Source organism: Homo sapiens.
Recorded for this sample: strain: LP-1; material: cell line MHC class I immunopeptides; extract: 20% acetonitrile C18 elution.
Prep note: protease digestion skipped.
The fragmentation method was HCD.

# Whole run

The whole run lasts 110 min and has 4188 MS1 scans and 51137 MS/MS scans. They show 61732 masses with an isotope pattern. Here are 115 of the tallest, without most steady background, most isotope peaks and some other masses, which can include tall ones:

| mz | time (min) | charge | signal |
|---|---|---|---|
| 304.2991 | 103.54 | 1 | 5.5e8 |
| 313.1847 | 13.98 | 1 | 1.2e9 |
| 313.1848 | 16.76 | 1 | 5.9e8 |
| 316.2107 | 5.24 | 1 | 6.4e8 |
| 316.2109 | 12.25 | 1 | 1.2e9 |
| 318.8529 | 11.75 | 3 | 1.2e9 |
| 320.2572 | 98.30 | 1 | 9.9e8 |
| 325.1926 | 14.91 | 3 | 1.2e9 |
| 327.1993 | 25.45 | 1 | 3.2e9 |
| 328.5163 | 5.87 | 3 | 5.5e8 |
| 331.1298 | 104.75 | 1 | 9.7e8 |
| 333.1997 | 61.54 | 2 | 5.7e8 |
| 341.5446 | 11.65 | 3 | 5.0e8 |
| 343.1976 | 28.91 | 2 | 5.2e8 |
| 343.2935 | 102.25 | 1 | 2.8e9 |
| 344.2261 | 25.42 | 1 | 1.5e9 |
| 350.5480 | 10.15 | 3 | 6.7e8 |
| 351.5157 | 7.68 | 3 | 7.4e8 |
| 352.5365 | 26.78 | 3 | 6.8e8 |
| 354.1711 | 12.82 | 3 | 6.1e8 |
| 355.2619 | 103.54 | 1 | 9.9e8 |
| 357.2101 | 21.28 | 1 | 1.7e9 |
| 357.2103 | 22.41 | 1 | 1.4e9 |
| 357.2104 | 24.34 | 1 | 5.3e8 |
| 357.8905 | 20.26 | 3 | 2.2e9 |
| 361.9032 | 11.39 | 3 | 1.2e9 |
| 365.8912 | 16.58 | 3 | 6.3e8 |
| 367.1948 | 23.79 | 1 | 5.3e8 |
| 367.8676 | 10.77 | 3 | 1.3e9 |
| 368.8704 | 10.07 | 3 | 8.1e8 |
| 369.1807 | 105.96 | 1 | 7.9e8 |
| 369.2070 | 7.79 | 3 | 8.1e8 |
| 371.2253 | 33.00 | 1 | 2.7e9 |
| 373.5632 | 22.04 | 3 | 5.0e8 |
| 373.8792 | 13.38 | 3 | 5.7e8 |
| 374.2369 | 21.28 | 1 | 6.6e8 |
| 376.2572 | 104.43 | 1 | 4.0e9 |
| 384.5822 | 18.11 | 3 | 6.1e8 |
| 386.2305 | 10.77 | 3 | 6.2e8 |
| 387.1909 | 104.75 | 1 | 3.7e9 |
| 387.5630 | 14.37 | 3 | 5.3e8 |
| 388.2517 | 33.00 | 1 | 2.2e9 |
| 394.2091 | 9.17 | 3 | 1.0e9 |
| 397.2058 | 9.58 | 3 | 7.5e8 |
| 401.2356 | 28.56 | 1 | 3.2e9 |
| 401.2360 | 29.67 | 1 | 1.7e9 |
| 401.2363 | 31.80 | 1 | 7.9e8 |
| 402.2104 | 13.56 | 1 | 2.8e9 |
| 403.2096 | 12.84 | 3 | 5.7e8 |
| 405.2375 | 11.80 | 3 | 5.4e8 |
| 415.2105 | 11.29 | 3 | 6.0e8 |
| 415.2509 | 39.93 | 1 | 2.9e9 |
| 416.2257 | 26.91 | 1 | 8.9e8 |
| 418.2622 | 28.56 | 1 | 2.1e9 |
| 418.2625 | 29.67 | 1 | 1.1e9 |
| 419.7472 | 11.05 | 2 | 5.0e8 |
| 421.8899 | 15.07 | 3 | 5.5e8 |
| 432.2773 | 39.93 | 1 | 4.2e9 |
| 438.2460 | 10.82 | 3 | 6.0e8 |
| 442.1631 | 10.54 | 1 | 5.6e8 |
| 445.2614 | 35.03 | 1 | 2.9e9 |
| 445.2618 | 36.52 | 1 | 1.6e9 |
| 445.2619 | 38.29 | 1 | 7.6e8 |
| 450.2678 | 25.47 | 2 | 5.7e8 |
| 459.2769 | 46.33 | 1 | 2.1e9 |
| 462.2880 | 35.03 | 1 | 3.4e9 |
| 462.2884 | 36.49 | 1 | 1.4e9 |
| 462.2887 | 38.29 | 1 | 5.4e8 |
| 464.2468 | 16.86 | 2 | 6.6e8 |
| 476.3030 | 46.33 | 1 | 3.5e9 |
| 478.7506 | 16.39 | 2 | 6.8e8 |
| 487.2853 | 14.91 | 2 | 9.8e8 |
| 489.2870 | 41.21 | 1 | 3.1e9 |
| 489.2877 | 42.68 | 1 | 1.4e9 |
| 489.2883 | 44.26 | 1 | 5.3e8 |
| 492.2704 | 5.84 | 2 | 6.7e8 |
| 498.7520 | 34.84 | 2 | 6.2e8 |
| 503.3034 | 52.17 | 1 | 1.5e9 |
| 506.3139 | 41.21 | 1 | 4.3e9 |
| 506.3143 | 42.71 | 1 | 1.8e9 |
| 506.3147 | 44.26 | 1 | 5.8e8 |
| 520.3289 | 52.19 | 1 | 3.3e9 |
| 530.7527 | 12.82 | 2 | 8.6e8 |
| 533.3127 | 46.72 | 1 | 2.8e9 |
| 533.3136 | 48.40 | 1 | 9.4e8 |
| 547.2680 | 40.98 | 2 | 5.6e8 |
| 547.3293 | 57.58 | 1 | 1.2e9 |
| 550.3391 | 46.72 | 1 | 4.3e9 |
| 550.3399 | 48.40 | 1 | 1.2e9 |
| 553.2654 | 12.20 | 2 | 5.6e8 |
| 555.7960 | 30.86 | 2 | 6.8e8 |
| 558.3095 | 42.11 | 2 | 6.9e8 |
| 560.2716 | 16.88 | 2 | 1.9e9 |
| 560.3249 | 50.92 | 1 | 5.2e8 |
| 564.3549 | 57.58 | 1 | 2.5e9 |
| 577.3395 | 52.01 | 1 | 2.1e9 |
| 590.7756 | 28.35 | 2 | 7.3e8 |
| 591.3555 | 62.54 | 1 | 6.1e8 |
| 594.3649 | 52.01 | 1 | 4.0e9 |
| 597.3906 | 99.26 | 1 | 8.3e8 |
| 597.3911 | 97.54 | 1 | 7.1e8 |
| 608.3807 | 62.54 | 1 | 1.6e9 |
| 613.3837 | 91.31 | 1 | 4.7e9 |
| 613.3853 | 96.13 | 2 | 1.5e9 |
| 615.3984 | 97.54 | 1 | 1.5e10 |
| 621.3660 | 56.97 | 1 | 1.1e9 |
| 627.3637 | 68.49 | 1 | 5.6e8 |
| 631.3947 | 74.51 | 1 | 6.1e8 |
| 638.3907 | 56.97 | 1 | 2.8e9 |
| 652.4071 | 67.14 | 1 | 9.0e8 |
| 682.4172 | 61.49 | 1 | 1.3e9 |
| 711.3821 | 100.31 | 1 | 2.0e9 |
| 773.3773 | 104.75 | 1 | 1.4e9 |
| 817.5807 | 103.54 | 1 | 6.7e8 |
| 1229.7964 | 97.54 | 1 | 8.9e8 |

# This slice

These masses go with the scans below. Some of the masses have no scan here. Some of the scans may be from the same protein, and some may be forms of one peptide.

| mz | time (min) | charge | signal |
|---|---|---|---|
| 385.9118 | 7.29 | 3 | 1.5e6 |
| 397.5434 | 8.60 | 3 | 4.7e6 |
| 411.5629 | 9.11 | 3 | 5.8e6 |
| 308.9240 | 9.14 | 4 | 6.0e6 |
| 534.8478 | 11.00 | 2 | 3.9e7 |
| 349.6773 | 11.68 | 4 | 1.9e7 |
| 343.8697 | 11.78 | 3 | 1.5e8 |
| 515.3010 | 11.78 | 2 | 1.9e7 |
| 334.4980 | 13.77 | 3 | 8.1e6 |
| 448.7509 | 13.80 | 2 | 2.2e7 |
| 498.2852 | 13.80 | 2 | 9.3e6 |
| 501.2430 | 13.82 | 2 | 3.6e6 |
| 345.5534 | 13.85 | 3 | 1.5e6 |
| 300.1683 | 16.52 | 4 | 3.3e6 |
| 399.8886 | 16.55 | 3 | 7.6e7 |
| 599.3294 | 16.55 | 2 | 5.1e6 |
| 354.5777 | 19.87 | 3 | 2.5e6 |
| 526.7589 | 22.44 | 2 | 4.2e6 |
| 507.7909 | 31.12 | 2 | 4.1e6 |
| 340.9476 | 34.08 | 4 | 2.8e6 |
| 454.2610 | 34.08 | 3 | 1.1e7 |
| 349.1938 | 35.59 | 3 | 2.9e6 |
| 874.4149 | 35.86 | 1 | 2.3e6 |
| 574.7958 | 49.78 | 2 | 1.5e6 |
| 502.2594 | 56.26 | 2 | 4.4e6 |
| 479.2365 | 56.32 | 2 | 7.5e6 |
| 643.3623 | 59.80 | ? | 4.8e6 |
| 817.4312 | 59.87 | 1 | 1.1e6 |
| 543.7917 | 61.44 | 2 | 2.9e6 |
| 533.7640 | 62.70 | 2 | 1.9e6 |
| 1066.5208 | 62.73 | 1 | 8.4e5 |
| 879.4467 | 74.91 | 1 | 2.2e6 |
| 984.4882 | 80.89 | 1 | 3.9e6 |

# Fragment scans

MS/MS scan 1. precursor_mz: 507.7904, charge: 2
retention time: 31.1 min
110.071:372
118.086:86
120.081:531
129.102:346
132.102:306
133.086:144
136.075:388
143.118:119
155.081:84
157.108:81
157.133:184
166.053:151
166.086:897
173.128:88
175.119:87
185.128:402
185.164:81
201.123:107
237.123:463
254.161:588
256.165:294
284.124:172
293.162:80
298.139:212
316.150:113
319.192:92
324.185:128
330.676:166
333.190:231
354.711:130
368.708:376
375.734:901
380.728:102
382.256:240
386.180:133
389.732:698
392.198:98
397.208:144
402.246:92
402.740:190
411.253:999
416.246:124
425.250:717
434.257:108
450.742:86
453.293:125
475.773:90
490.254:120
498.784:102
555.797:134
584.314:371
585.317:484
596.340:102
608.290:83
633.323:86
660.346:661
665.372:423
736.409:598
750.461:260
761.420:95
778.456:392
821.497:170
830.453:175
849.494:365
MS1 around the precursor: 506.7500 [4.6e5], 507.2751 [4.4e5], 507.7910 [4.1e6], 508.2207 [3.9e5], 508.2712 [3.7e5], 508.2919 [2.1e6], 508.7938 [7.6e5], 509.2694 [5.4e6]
Peak labels:
120.081 Imm-F
166.086 y1
237.123 y2
254.161 b2
284.124 internal PGE
324.185 b6-H2O(2+)
333.190 b6(2+)
380.728 b7-H2O(2+)
382.256 b3
389.732 b7(2+)
397.208 internal PGEL
416.246 b8-H2O(2+)
425.250 b8(2+)
498.784 parent-H2O(2+)
633.323 y6
665.372 b6
750.461 a7
761.420 y7
778.456 b7
821.497 a8
849.494 b8
Potential peptides: {"RPKPGELAF": "99%"}
From: Megakaryocyte-associated tyrosine-protein kinase (MATK, P42679)

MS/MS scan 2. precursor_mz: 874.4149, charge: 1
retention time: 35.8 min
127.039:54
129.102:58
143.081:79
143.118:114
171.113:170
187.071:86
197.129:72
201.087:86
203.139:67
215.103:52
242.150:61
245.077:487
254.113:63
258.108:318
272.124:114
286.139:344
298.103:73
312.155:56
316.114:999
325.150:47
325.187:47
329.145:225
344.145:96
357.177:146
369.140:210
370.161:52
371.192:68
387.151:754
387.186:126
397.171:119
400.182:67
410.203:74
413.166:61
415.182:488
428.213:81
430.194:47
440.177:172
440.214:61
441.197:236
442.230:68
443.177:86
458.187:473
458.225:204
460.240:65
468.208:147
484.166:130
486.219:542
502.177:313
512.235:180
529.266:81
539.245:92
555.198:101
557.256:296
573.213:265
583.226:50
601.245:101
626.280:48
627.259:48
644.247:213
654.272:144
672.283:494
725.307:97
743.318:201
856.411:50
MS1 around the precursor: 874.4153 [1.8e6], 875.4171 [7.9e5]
Peak labels:
143.118 a2
171.113 b2
203.139 y2
254.113 internal EAA-H2O
258.108 internal AAD
272.124 internal EAA
286.139 b3
298.103 internal DEA-H2O
316.114 internal DEA
329.145 internal AADA
344.145 internal VDE
371.192 y4-H2O
387.151 internal DEAA
387.186 a4
397.171 b4-H2O
415.182 b4
442.230 y5-H2O
458.225 a5
460.240 y5
468.208 b5-H2O
486.219 b5
539.245 b6-H2O
557.256 b6
654.272 b7-H2O
672.283 b7
725.307 b8-H2O
743.318 b8
856.411 parent-H2O
Potential peptides: {"AVDEAADAL": "99%"}
From: MICOS complex subunit MIC60 (IMMT, Q16891)

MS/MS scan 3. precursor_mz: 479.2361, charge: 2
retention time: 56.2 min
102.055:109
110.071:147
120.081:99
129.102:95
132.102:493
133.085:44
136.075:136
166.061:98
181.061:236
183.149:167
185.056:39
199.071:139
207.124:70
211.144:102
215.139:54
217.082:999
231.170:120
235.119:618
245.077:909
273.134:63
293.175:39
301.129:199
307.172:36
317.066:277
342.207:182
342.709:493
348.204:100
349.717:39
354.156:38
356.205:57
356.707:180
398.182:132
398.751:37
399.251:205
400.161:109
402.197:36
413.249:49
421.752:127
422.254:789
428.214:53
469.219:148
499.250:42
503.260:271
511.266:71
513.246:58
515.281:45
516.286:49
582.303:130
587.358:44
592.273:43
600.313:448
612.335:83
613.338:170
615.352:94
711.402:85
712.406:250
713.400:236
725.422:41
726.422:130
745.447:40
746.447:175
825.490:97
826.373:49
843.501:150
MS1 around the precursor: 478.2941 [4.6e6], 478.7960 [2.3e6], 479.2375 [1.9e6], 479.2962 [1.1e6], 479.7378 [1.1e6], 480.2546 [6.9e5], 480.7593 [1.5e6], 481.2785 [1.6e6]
Peak labels:
102.055 Imm-E
110.071 Imm-H
132.102 y1
136.075 Imm-Y
217.082 a2
245.077 b2
348.204 internal LPH
398.182 internal PHY
469.219 internal PHYA
503.260 y4
511.266 internal LPHY
592.273 b5
600.313 y5
713.400 y6
826.373 b7
Potential peptides: {"DELPHYAL": "99%"}
From: Ribosome biogenesis protein BRX1 homolog (BRIX1, Q8TDN6)

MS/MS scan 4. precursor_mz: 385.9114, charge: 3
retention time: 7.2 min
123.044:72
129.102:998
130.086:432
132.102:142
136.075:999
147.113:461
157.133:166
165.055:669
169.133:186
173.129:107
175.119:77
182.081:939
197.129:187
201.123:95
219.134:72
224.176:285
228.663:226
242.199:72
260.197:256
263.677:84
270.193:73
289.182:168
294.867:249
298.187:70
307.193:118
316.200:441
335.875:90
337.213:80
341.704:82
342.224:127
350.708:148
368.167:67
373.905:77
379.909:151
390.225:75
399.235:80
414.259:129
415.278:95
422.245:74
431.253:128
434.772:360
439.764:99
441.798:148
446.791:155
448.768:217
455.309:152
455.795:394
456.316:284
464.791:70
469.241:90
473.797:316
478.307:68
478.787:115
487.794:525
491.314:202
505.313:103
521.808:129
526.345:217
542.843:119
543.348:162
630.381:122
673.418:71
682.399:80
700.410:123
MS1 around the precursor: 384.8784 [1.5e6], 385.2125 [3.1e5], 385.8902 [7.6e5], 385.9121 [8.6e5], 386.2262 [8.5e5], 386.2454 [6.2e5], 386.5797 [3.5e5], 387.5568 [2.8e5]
Peak labels:
129.102 y1-H2O
130.086 y1-NH3
147.113 y1
157.133 a2
228.663 y4(2+)
260.197 y2
263.677 b5(2+)
298.187 b6-H2O(2+)
307.193 b6(2+)
341.704 b7-H2O(2+)
342.224 internal RGK
350.708 b7(2+)
379.909 parent-H2O(3+)
390.225 b8-H2O(2+)
399.235 b8(2+)
439.764 b9-H2O(2+)
448.768 b9(2+)
455.309 internal LRGK
456.316 y4
505.313 b10(2+)
526.345 b5
542.843 y10(2+)
543.348 y5
630.381 y6
682.399 b7-H2O
700.410 b7
Potential peptides: {"ALRGKSSPVLK": "99%"}
From: Zinc finger CCCH domain-containing protein 3 (ZC3H3, Q8IXZ2)

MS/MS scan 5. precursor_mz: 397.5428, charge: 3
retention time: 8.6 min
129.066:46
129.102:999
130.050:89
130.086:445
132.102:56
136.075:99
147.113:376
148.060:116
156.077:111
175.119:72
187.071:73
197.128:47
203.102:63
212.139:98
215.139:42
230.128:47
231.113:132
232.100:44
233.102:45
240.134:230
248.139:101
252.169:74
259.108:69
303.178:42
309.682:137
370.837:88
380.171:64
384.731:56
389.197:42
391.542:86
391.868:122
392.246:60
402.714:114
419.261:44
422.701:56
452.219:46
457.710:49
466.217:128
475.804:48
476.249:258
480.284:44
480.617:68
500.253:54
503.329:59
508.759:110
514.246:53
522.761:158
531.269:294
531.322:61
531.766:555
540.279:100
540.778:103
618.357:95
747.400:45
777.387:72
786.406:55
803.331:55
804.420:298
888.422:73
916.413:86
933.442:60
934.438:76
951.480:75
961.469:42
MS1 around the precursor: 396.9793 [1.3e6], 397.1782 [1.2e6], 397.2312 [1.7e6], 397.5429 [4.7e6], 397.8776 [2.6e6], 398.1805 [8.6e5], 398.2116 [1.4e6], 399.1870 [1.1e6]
Peak labels:
175.119 y1
252.169 y4(2+)
309.682 y5(2+)
391.542 parent-H2O(3+)
391.868 parent-NH3(3+)
402.714 y7(2+)
503.329 y4
618.357 y5
786.406 y7-H2O
804.420 y7
Potential peptides: {"RTEEGDTKVR": "65%"}
From: Coiled-coil domain-containing protein 183 (CCDC183, Q5T5S1), if the peptide is right

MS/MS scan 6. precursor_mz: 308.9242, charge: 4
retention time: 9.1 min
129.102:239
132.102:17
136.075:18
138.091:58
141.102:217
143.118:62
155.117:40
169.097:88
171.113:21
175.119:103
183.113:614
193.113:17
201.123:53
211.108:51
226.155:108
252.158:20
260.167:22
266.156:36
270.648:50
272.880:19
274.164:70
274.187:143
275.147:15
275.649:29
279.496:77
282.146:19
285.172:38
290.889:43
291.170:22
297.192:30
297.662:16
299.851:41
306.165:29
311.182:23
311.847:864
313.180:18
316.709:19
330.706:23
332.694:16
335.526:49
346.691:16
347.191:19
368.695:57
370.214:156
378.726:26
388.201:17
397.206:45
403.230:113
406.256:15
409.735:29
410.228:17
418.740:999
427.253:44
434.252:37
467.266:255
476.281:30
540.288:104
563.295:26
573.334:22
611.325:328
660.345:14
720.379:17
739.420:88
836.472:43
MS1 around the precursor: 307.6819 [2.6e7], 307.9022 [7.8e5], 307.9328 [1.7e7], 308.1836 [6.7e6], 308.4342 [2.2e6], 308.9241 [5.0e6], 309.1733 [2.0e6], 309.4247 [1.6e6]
Peak labels:
141.102 internal AP-CO
143.118 internal VA-CO
169.097 internal AP
171.113 internal VA
175.119 y1
193.113 y3-H2O(2+)
201.123 a2
211.108 b2-H2O
226.155 internal PK
270.648 y4(2+)
274.187 y2
279.496 y7(3+)
282.146 b3-H2O
297.192 internal PKA
306.165 y5(2+)
311.847 y8(3+)
335.526 y9(3+)
370.214 y6(2+)
397.206 b4
403.230 y3
409.735 y7-H2O(2+)
410.228 y7-NH3(2+)
418.740 y7(2+)
434.252 internal PKAH
467.266 y8(2+)
540.288 y4
563.295 internal PKAHE
611.325 y5
660.345 internal PPKAHE
739.420 y6
836.472 y7
Potential peptides: {"EVAPPKAHEVR": "99%"}
From: Alcohol dehydrogenase 1A (ADH1A, P07327) (or a close relative)

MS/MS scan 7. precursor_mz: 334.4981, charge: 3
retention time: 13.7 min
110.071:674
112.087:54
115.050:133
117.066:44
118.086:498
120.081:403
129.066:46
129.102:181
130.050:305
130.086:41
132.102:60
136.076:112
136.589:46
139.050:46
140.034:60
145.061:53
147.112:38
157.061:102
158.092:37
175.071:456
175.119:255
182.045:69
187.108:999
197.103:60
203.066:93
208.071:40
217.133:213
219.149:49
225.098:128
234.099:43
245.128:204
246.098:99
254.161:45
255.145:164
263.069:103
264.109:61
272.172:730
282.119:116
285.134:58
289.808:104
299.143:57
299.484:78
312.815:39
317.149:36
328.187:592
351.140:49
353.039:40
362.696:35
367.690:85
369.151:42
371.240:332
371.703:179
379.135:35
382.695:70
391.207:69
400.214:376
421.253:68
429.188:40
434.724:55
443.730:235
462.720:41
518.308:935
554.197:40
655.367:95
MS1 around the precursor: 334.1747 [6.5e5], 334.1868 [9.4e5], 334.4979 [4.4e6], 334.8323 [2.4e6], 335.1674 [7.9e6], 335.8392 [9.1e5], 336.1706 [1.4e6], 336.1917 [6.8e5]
Peak labels:
110.071 Imm-H
112.087 Imm-R-NH3
117.066 internal SG-CO
120.081 Imm-F
136.589 y2(2+)
145.061 internal SG
158.092 y1-NH3
175.071 a2
175.119 y1
197.103 internal SH-CO
203.066 b2
225.098 internal SH
254.161 y2-H2O
255.145 y2-NH3
264.109 internal GSH-H2O
272.172 y2
282.119 internal GSH
285.134 internal HF
328.187 y5(2+)
362.696 y6-H2O(2+)
369.151 internal SGSH
371.240 y3
371.703 y6(2+)
391.207 y7-H2O(2+)
400.214 y7(2+)
429.188 internal GSHF
434.724 y8-H2O(2+)
443.730 y8(2+)
518.308 y4
655.367 y5
Potential peptides: {"DSGSHFVPR": "99%"}
From: Ataxin-1 (ATXN1, P54253)

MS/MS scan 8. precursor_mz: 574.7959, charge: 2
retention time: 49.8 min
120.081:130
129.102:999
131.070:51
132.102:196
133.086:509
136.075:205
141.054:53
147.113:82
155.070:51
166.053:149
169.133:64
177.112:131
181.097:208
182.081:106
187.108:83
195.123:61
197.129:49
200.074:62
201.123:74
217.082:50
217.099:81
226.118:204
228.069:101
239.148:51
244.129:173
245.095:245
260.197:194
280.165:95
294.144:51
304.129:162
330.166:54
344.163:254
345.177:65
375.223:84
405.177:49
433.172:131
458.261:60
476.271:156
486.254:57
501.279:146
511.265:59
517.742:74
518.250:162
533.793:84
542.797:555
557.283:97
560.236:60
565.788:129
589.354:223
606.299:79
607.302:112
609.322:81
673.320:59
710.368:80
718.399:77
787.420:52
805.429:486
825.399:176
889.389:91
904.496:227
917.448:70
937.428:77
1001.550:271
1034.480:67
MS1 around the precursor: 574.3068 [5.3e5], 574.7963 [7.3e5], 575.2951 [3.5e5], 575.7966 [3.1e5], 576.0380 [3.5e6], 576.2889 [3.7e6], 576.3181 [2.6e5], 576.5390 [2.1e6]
Peak labels:
132.102 y1
181.097 b2-CH4SO
217.099 a2
245.095 b2
260.197 y2
280.165 b3-CH4SO
330.166 internal SEL
344.163 b3
345.177 internal TDK
375.223 y3
458.261 y4-H2O
476.271 y4
501.279 y9(2+)
542.797 parent-CH4SO(2+)
560.236 b5
565.788 parent-H2O(2+)
589.354 y5
609.322 b6-CH4SO
673.320 b6
710.368 b7-CH4SO
718.399 y6
787.420 y7-H2O
805.429 y7
825.399 b8-CH4SO
889.389 b8
904.496 y8
1001.550 y9
Potential peptides: {"M(+15.99)PVSELTDKL": "99%"}
From: ADP-ribosylation factor 5 (ARF5, P84085)

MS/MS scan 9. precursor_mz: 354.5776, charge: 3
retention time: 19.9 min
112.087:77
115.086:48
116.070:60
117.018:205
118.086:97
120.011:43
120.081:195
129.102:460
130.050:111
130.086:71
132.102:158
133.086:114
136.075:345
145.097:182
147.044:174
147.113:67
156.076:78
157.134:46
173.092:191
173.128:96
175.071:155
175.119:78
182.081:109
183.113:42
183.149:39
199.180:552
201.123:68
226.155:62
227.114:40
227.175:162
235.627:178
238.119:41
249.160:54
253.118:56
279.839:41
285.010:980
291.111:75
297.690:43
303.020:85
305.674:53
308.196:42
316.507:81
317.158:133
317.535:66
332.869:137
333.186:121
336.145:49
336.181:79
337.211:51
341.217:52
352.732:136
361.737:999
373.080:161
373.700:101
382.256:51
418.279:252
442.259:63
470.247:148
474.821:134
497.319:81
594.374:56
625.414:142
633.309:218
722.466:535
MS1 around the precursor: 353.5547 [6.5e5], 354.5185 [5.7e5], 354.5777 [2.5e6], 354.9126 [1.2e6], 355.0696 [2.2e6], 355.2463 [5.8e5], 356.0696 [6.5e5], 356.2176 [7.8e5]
Peak labels:
112.087 Imm-R-NH3
129.102 y1-H2O
130.086 y1-NH3
147.113 y1
199.180 a2
226.155 y2-H2O
227.175 b2
249.160 y4(2+)
341.217 y3
361.737 y6(2+)
382.256 internal PKR
418.279 y7(2+)
474.821 y8(2+)
497.319 y4
625.414 y5
722.466 y6
Potential peptides: {"ILLPKRPPK": "99%"}
From: DNA-directed RNA polymerase III subunit RPC7-like (POLR3GL, Q9BT43)

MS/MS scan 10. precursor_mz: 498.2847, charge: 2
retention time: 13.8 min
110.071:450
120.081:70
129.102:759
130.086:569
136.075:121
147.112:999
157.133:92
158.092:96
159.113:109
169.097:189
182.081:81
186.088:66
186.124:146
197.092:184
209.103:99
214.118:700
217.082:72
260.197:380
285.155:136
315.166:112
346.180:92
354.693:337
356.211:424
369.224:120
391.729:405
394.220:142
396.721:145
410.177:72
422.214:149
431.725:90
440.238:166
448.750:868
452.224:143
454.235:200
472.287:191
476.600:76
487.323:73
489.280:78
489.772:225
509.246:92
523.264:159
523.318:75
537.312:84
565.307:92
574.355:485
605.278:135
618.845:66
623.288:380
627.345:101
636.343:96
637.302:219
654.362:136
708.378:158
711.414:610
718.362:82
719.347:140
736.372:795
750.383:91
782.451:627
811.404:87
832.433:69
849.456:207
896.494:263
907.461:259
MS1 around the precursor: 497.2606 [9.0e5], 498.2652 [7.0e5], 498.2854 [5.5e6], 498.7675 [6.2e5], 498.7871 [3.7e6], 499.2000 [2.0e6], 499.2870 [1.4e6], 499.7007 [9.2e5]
Peak labels:
110.071 Imm-H
129.102 y1-H2O
130.086 y1-NH3
147.112 y1
158.092 internal NA-CO
186.088 internal NA
186.124 a2
197.092 b2-NH3
209.103 internal AH
214.118 b2
260.197 y2
285.155 b3
315.166 internal SNI
356.211 y6(2+)
391.729 y7(2+)
394.220 a4
410.177 internal NAHS
422.214 b4
440.238 y8-NH3(2+)
448.750 y8(2+)
452.224 internal HSNI
487.323 y4
489.280 parent-H2O(2+)
489.772 parent-NH3(2+)
509.246 b5
574.355 y5
605.278 b6-H2O
623.288 b6
708.378 a7
711.414 y6
718.362 b7-H2O
719.347 b7-NH3
736.372 b7
782.451 y7
832.433 b8-NH3
849.456 b8
896.494 y8
Potential peptides: {"VNAHSNILK": "99%"}
From: MICOS complex subunit MIC60 (IMMT, Q16891)

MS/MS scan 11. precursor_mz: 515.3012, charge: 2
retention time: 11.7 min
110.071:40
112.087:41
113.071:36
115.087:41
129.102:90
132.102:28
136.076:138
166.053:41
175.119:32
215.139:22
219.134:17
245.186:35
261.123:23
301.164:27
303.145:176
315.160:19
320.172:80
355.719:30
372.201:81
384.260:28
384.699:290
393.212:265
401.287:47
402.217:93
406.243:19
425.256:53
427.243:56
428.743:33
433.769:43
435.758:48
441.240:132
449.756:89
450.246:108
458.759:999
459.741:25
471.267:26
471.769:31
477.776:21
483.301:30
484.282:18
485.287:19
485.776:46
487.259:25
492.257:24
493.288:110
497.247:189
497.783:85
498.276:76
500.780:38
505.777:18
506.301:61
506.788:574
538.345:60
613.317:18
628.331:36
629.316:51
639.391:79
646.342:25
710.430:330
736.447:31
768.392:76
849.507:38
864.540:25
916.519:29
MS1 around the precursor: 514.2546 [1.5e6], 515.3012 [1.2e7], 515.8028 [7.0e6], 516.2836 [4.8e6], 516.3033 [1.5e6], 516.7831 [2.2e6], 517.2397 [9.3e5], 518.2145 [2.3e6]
Peak labels:
110.071 Imm-H
112.087 Imm-R-NH3
132.102 y1
136.076 Imm-Y
245.186 y2
303.145 b2-NH3
315.160 b5(2+)
320.172 b2
355.719 y6(2+)
384.260 y3-NH3
384.699 b6-NH3(2+)
393.212 b6(2+)
401.287 y3
425.256 y7-NH3(2+)
433.769 y7(2+)
441.240 b7-NH3(2+)
449.756 b7(2+)
492.257 b4
506.301 parent-H2O(2+)
506.788 parent-NH3(2+)
538.345 y4
629.316 b5
639.391 y5
710.430 y6
768.392 b6-NH3
849.507 y7-NH3
Potential peptides: {"YRATHRLL": "99%"}
From: Guanine nucleotide-binding protein G(s) subunit alpha isoforms short (GNAS, P63092)

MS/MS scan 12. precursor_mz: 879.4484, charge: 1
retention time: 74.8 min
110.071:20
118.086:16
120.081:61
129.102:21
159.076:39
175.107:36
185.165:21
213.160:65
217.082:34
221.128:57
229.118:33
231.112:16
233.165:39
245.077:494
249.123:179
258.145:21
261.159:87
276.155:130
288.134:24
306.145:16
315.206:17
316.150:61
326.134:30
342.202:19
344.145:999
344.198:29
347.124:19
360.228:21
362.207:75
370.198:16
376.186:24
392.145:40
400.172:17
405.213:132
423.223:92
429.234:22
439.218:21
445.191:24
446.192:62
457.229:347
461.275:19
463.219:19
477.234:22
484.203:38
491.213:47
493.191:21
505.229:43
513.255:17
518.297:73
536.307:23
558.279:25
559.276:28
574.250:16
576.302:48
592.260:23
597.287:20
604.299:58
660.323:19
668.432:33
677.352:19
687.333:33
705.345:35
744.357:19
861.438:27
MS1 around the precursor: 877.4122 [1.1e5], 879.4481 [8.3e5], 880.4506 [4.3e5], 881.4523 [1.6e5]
Peak labels:
118.086 y1
120.081 Imm-F
159.076 internal TG
175.107 y2
185.165 internal VL-CO
213.160 internal VL
217.082 a2
221.128 internal FT-CO
229.118 internal EV
231.112 internal FT-H2O
233.165 internal LF-CO
245.077 b2
249.123 internal FT
258.145 y3-H2O
261.159 internal LF
276.155 y3
288.134 internal FTG-H2O
306.145 internal FTG
316.150 a3
342.202 internal EVL
344.145 b3
344.198 internal LFT-H2O
360.228 internal VLF
362.207 internal LFT
405.213 y4-H2O
423.223 y4
429.234 a4
439.218 b4-H2O
457.229 b4
461.275 internal VLFT
518.297 y5-H2O
536.307 y5
576.302 a5
604.299 b5
677.352 a6
687.333 b6-H2O
705.345 b6
744.357 b7-H2O
861.438 parent-H2O
Potential peptides: {"DEVLFTGV": "99%"}
From: Sorting nexin-5 (SNX5, Q9Y5X3)

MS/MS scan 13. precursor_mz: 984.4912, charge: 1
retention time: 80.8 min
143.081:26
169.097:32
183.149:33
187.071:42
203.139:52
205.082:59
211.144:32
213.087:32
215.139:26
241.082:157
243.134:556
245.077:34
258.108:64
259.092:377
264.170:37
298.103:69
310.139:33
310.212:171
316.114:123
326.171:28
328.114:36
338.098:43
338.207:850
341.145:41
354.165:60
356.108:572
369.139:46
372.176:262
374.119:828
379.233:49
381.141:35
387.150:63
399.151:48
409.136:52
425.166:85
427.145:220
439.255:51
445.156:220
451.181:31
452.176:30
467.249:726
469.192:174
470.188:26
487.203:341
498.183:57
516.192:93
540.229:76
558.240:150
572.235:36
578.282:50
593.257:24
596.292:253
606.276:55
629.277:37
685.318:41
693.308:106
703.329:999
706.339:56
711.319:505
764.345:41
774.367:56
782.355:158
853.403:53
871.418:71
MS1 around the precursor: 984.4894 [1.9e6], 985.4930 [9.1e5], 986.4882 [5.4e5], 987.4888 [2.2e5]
Peak labels:
203.139 y2
258.108 internal DAA
298.103 internal EDA-H2O
310.212 a3
316.114 internal EDA
338.207 b3
354.165 internal IEE-H2O
356.108 internal EED-H2O
372.176 internal IEE
374.119 internal EED
387.150 internal EDAA
439.255 a4
445.156 internal EEDA
467.249 b4
487.203 internal IEED
578.282 b5-H2O
596.292 b5
629.277 y6-H2O
693.308 b6-H2O
711.319 b6
764.345 b7-H2O
782.355 b7
Potential peptides: {"(-17.03)-QIIEEDAAL": "99%"}
From: Ribosome biogenesis protein BRX1 homolog (BRIX1, Q8TDN6)

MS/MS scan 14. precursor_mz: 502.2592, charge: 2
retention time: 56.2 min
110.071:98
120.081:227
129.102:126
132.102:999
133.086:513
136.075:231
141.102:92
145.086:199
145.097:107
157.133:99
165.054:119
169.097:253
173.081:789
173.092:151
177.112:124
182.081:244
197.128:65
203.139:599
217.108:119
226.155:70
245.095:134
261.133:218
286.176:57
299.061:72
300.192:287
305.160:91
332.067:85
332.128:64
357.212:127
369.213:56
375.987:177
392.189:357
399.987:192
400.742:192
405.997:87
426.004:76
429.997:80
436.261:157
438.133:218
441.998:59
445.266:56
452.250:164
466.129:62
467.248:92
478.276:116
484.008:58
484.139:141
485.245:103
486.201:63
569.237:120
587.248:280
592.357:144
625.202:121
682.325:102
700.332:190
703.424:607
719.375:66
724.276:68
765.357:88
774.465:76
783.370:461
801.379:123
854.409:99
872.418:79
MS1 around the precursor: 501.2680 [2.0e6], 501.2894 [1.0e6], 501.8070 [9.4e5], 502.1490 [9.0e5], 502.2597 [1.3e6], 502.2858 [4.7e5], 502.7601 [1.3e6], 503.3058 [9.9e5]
Peak labels:
132.102 y1
203.139 y2
286.176 y3-H2O
332.128 b3
369.213 internal PGTL
486.201 b5
569.237 b6-H2O
587.248 b6
682.325 b7-H2O
700.332 b7
783.370 b8-H2O
801.379 b8
854.409 b9-H2O
872.418 b9
Potential peptides: {"SPM(+15.99)PGTLTAL": "99%"}
From: Cell cycle checkpoint protein RAD1 (RAD1, O60671)

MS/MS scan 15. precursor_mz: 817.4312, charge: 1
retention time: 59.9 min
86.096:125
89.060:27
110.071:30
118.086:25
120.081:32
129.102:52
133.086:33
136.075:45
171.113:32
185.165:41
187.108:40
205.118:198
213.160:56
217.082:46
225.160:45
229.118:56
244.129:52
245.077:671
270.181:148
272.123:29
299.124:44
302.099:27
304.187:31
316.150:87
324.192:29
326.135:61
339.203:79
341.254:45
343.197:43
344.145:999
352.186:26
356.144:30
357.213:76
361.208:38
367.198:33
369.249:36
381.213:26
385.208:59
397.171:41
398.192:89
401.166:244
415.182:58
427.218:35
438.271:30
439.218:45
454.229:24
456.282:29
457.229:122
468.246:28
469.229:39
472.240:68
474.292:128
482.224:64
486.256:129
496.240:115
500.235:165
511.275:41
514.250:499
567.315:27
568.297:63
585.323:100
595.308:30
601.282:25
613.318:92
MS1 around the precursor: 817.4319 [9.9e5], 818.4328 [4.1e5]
Peak labels:
86.096 Imm-L/I
118.086 y1
171.113 internal IG
185.165 internal VI-CO
187.108 y2-H2O
205.118 y2
213.160 internal VI
217.082 a2
229.118 internal EV
244.129 internal GVS
245.077 b2
270.181 internal VIG
304.187 y3
316.150 a3
343.197 y4-H2O
344.145 b3
357.213 internal IGVS
361.208 y4
369.249 internal VIGV
439.218 b4-H2O
456.282 y5-H2O
457.229 b4
474.292 y5
486.256 a5
496.240 b5-H2O
514.250 b5
585.323 a6
595.308 b6-H2O
613.318 b6
Potential peptides: {"DEVIGVSV": "99%"}
From: Eukaryotic translation initiation factor 4E type 3 (EIF4E3, Q8N5X7)

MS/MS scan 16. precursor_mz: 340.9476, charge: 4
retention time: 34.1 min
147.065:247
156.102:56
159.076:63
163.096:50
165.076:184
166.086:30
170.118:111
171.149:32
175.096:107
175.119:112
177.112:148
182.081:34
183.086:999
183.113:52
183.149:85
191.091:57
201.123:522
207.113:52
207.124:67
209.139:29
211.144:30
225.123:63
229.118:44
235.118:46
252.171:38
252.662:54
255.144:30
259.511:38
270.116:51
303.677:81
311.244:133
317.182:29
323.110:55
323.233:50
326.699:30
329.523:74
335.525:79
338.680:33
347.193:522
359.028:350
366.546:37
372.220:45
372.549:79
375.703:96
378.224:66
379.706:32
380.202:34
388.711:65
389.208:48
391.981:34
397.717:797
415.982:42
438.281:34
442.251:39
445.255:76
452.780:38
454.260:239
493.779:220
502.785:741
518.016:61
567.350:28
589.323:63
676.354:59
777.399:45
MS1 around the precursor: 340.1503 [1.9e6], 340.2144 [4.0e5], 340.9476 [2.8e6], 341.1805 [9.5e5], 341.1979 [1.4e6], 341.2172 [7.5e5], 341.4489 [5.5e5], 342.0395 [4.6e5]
Peak labels:
175.119 y1
183.149 internal PL-CO
201.123 a2
211.144 internal PL
229.118 b2
303.677 y4(2+)
335.525 y8(3+)
338.680 y5-NH3(2+)
347.193 y5(2+)
388.711 y6-H2O(2+)
389.208 y6-NH3(2+)
397.717 y6(2+)
442.251 y3-NH3
445.255 y7-H2O(2+)
454.260 parent(3+)
493.779 y8-H2O(2+)
502.785 y8(2+)
567.350 b5
589.323 y4-NH3
676.354 y5-NH3
777.399 y6-NH3
Potential peptides: {"DIKPLTSFRQR": "99%"}
From: Delta(14)-sterol reductase LBR (LBR, Q14739)

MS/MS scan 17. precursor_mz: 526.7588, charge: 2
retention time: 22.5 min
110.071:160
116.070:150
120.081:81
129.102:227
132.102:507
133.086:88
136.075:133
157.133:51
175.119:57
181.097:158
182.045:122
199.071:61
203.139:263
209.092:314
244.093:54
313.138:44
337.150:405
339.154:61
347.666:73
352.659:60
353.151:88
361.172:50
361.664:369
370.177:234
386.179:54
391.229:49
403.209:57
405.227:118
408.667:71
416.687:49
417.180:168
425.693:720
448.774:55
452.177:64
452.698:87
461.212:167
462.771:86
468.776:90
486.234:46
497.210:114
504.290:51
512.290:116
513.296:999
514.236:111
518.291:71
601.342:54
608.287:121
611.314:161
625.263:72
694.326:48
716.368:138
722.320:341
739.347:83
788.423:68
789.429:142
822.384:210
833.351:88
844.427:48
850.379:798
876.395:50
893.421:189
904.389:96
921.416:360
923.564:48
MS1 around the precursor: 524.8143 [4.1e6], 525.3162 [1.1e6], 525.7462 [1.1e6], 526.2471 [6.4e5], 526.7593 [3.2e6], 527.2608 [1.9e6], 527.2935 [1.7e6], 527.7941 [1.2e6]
Peak labels:
132.102 y1
181.097 a2
203.139 y2
209.092 b2
244.093 internal QD
337.150 b3
352.659 b6-H2O(2+)
353.151 b6-NH3(2+)
361.664 b6(2+)
386.179 internal DRN
416.687 b7-H2O(2+)
417.180 b7-NH3(2+)
425.693 b7(2+)
452.177 b4
452.698 b8-NH3(2+)
461.212 b8(2+)
514.236 internal QDRN
601.342 y5
694.326 a6
716.368 y6
722.320 b6
739.347 internal PQDRNQ
822.384 a7
833.351 b7-NH3
844.427 y7
850.379 b7
893.421 a8
904.389 b8-NH3
921.416 b8
Potential peptides: {"(-17.03)-QPQDRNQAL": "99%"}
From: RAS protein activator like-3 (RASAL3, Q86YV0)

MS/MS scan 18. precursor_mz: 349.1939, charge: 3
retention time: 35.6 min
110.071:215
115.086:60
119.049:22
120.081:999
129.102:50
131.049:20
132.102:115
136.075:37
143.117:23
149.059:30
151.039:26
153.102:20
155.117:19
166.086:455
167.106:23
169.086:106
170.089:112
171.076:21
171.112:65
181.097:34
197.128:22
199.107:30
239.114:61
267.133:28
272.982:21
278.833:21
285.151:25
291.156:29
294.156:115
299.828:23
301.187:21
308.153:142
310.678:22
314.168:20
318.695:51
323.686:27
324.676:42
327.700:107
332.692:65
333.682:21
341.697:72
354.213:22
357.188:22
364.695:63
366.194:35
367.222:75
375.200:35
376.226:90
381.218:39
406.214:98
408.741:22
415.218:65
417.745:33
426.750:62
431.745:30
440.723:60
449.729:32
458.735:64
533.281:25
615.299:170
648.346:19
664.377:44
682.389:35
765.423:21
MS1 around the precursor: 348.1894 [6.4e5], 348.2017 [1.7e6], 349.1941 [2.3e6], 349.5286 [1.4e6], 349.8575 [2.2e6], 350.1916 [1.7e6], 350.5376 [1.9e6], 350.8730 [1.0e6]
Peak labels:
110.071 Imm-H
120.081 Imm-F
166.086 y1
171.112 internal PT-CO
181.097 internal PT-H2O
199.107 internal PT
239.114 b2
267.133 y2
332.692 b6-H2O(2+)
341.697 b6(2+)
381.218 b7-H2O(2+)
431.745 b8-H2O(2+)
664.377 b6-H2O
682.389 b6
Potential peptides: {"HTKTTLPTF": "98%"}
From: Sorting nexin-5 (SNX5, Q9Y5X3)

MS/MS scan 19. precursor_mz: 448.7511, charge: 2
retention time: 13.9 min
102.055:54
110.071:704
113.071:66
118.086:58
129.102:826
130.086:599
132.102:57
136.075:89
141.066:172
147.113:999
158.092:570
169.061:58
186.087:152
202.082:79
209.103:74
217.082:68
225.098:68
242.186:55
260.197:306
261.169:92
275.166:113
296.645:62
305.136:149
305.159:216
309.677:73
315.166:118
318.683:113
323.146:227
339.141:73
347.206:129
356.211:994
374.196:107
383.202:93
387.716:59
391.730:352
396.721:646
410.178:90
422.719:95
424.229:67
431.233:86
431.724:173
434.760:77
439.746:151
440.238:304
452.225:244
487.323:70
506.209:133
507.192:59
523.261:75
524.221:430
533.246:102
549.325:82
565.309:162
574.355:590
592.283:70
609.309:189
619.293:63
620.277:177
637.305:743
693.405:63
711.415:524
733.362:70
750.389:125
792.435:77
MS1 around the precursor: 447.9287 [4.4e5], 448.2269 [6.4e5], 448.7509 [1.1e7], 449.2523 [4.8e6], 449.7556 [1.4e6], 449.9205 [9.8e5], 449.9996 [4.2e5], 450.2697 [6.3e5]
Relative to scan 10, the neutral mass is about 99.07 Da lighter. The peaks in common include that scan's y1, y2, y4, y5, y6, y6(2+) and y7(2+). Moved by the same mass: that scan's b3 to 186.087 (b2 here), b4 to 323.146 (b3 here), b5 to 410.178 (b4 here), b6 to 524.221 (b5 here), b7 to 637.305 (b6 here).
Peak labels:
110.071 Imm-H
129.102 y1-H2O
130.086 y1-NH3
147.113 y1
158.092 a2
169.061 b2-NH3
186.087 b2
202.082 internal SN
209.103 internal AH
225.098 internal HS
242.186 y2-H2O
260.197 y2
305.136 b3-H2O
315.166 internal SNI
323.146 b3
339.141 internal HSN
347.206 y6-H2O(2+)
356.211 y6(2+)
391.730 y7(2+)
410.178 b4
439.746 parent-H2O(2+)
440.238 parent-NH3(2+)
452.225 internal HSNI
487.323 y4
506.209 b5-H2O
507.192 b5-NH3
524.221 b5
574.355 y5
609.309 a6
619.293 b6-H2O
620.277 b6-NH3
637.305 b6
693.405 y6-H2O
711.415 y6
733.362 b7-NH3
750.389 b7
Potential peptides: {"NAHSNILK": "99%"}
From: MICOS complex subunit MIC60 (IMMT, Q16891)

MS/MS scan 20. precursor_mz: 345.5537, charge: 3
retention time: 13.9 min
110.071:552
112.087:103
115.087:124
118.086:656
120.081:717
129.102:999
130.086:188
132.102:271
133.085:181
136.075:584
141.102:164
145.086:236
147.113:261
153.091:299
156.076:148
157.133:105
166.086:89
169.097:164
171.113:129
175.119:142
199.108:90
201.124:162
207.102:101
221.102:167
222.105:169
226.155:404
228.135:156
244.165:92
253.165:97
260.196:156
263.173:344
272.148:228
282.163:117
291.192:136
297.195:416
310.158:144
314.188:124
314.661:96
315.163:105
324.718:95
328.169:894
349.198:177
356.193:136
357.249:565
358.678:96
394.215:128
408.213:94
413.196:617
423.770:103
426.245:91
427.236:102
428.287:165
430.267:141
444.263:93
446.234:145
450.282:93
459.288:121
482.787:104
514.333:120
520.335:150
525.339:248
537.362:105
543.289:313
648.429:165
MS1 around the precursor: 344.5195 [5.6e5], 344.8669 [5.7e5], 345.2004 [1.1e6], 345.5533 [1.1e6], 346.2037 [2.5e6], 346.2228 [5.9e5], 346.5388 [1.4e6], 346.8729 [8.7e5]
Peak labels:
110.071 Imm-H
112.087 Imm-R-NH3
118.086 y1
171.113 y2-H2O
324.718 b5(2+)
423.770 b7(2+)
450.282 b8-H2O(2+)
459.288 b8(2+)
520.335 b4
648.429 b5
Potential peptides: {"HRLLKPTAV": "70%"}
From: Peroxynitrite isomerase THAP4 (THAP4, Q8WY91), if the peptide is right

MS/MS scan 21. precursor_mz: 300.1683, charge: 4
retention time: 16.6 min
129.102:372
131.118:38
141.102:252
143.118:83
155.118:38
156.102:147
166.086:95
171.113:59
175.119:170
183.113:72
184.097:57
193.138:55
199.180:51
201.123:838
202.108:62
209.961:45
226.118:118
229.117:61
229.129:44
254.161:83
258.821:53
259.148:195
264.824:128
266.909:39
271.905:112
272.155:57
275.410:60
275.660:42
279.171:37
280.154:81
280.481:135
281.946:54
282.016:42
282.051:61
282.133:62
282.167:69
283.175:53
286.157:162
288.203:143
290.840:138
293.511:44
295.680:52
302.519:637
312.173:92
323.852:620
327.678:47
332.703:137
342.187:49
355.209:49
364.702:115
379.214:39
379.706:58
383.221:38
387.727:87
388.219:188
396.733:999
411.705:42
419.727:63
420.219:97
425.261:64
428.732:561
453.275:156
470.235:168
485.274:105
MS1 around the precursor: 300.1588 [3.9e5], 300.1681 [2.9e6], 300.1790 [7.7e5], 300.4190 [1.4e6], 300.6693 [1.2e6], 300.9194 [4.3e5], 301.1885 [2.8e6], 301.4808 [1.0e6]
Peak labels:
175.119 y1
201.123 a2
229.117 b2
286.157 y6(3+)
288.203 y2
323.852 y7(3+)
332.703 y5-CH4SO(2+)
364.702 y5(2+)
396.733 y6-CH4SO(2+)
420.219 y6-NH3(2+)
425.261 y3
428.732 y6(2+)
453.275 y7-CH4SO(2+)
485.274 y7(2+)
Potential peptides: {"DIIQRM(+15.99)HLR": "99%"}
From: Guanine nucleotide-binding protein G(s) subunit alpha isoforms short (GNAS, P63092)

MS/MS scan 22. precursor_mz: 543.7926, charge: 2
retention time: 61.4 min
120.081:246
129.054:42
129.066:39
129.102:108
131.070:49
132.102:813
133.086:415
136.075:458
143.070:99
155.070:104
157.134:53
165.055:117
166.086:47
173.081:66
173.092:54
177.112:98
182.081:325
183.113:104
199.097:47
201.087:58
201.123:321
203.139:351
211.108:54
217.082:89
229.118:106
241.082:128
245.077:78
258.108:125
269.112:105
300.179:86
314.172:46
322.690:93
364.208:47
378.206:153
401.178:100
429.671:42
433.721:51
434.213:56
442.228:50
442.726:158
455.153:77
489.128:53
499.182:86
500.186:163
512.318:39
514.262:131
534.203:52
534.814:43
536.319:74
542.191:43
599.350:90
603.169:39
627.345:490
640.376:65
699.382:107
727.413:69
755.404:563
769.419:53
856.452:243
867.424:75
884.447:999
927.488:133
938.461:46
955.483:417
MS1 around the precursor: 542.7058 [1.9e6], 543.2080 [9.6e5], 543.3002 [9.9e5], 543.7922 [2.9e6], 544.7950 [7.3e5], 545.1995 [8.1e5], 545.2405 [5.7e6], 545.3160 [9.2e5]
Peak labels: no ion series assigned
Potential peptides: unassigned

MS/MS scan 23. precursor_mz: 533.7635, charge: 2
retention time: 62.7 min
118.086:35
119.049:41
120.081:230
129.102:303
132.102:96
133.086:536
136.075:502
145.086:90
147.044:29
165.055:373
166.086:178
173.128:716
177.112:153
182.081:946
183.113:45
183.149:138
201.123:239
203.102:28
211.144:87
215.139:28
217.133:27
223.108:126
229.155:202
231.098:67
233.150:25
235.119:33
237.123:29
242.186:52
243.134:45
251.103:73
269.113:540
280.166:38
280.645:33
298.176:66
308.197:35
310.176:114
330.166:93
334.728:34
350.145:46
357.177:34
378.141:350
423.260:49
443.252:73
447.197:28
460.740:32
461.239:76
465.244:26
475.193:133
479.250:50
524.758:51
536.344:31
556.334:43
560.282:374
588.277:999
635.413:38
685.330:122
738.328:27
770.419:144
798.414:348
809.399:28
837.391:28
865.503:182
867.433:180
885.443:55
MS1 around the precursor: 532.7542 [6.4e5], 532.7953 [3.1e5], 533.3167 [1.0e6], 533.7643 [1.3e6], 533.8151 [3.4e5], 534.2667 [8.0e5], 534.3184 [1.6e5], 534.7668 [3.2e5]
Peak labels:
136.075 Imm-Y
173.128 internal LS-CO
182.081 y1
183.113 internal LS-H2O
183.149 internal PI-CO
201.123 internal LS
211.144 internal PI
235.119 internal HP
251.103 y2-H2O
269.113 y2
280.166 internal PLS-H2O
298.176 internal PLS
308.197 internal PIP
350.145 a3
378.141 b3
447.197 a4
461.239 y4-H2O
475.193 b4
479.250 y4
524.758 parent-H2O(2+)
560.282 a5
588.277 b5
685.330 b6
770.419 a7
798.414 b7
867.433 b8-H2O
885.443 b8
Potential peptides: {"(-17.03)-QEHPIPLSY": "99%"}
From: NACHT, LRR and PYD domains-containing protein 1 (NLRP1, Q9C000)

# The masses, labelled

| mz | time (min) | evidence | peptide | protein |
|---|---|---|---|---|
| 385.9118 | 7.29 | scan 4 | ALRGKSSPVLK | ZC3H3 |
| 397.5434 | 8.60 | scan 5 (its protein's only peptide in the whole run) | RTEEGDTKVR (uncertain) | CCDC183, if the peptide is right (rests on one peptide) |
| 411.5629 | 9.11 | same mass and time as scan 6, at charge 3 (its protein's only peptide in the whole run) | EVAPPKAHEVR | ADH1A (or a close relative) (rests on one peptide) |
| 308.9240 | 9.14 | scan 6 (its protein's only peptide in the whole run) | EVAPPKAHEVR | ADH1A (or a close relative) (rests on one peptide) |
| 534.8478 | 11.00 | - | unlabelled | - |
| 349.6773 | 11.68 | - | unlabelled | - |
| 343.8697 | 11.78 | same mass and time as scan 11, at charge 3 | YRATHRLL | GNAS |
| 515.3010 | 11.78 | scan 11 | YRATHRLL | GNAS |
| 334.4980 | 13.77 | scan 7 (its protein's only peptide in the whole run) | DSGSHFVPR | ATXN1 (rests on one peptide) |
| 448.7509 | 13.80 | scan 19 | NAHSNILK | IMMT |
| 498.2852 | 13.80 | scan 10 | VNAHSNILK | IMMT |
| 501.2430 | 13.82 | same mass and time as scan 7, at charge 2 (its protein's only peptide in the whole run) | DSGSHFVPR | ATXN1 (rests on one peptide) |
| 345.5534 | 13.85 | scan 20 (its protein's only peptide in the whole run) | HRLLKPTAV (uncertain) | THAP4, if the peptide is right (rests on one peptide) |
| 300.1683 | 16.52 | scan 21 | DIIQRM(+15.99)HLR | GNAS |
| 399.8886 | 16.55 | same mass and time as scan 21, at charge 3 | DIIQRM(+15.99)HLR | GNAS |
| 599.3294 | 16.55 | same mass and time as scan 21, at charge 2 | DIIQRM(+15.99)HLR | GNAS |
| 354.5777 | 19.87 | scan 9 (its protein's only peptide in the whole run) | ILLPKRPPK | POLR3GL (rests on one peptide) |
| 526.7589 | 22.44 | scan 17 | (-17.03)-QPQDRNQAL | RASAL3 |
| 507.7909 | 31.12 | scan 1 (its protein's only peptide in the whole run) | RPKPGELAF | MATK (rests on one peptide) |
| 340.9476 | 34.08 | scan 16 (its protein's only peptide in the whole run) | DIKPLTSFRQR | LBR (rests on one peptide) |
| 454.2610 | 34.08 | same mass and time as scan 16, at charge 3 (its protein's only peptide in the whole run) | DIKPLTSFRQR | LBR (rests on one peptide) |
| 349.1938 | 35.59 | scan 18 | HTKTTLPTF | SNX5 |
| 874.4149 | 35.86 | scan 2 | AVDEAADAL | IMMT |
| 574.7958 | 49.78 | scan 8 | M(+15.99)PVSELTDKL | ARF5 |
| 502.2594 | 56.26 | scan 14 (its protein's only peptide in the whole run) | SPM(+15.99)PGTLTAL | RAD1 (rests on one peptide) |
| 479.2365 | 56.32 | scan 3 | DELPHYAL | BRIX1 |
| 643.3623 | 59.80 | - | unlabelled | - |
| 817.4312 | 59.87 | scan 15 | DEVIGVSV | EIF4E3 |
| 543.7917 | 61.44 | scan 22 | unlabelled | - |
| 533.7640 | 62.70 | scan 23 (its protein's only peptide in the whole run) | (-17.03)-QEHPIPLSY | NLRP1 (rests on one peptide) |
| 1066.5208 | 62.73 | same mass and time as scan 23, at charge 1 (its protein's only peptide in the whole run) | (-17.03)-QEHPIPLSY | NLRP1 (rests on one peptide) |
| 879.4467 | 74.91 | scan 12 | DEVLFTGV | SNX5 |
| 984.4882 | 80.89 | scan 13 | (-17.03)-QIIEEDAAL | BRIX1 |

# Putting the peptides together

- Scans 2, 10 and 19: 3 peptides of MICOS complex subunit MIC60 (IMMT, Q16891). These scans cover residues 249-257 and 287-295 of its 758 residues.
- Scans 3 and 13: 2 peptides of Ribosome biogenesis protein BRX1 homolog (BRIX1, Q8TDN6). These scans cover residues 173-180 and 221-229 of its 353 residues.
- Scans 11 and 21: 2 peptides of Guanine nucleotide-binding protein G(s) subunit alpha isoforms short (GNAS, P63092). These scans cover residues 37-44 and 381-389 of its 394 residues.
- Scans 12 and 18: 2 peptides of Sorting nexin-5 (SNX5, Q9Y5X3). These scans cover residues 50-58 and 195-202 of its 404 residues.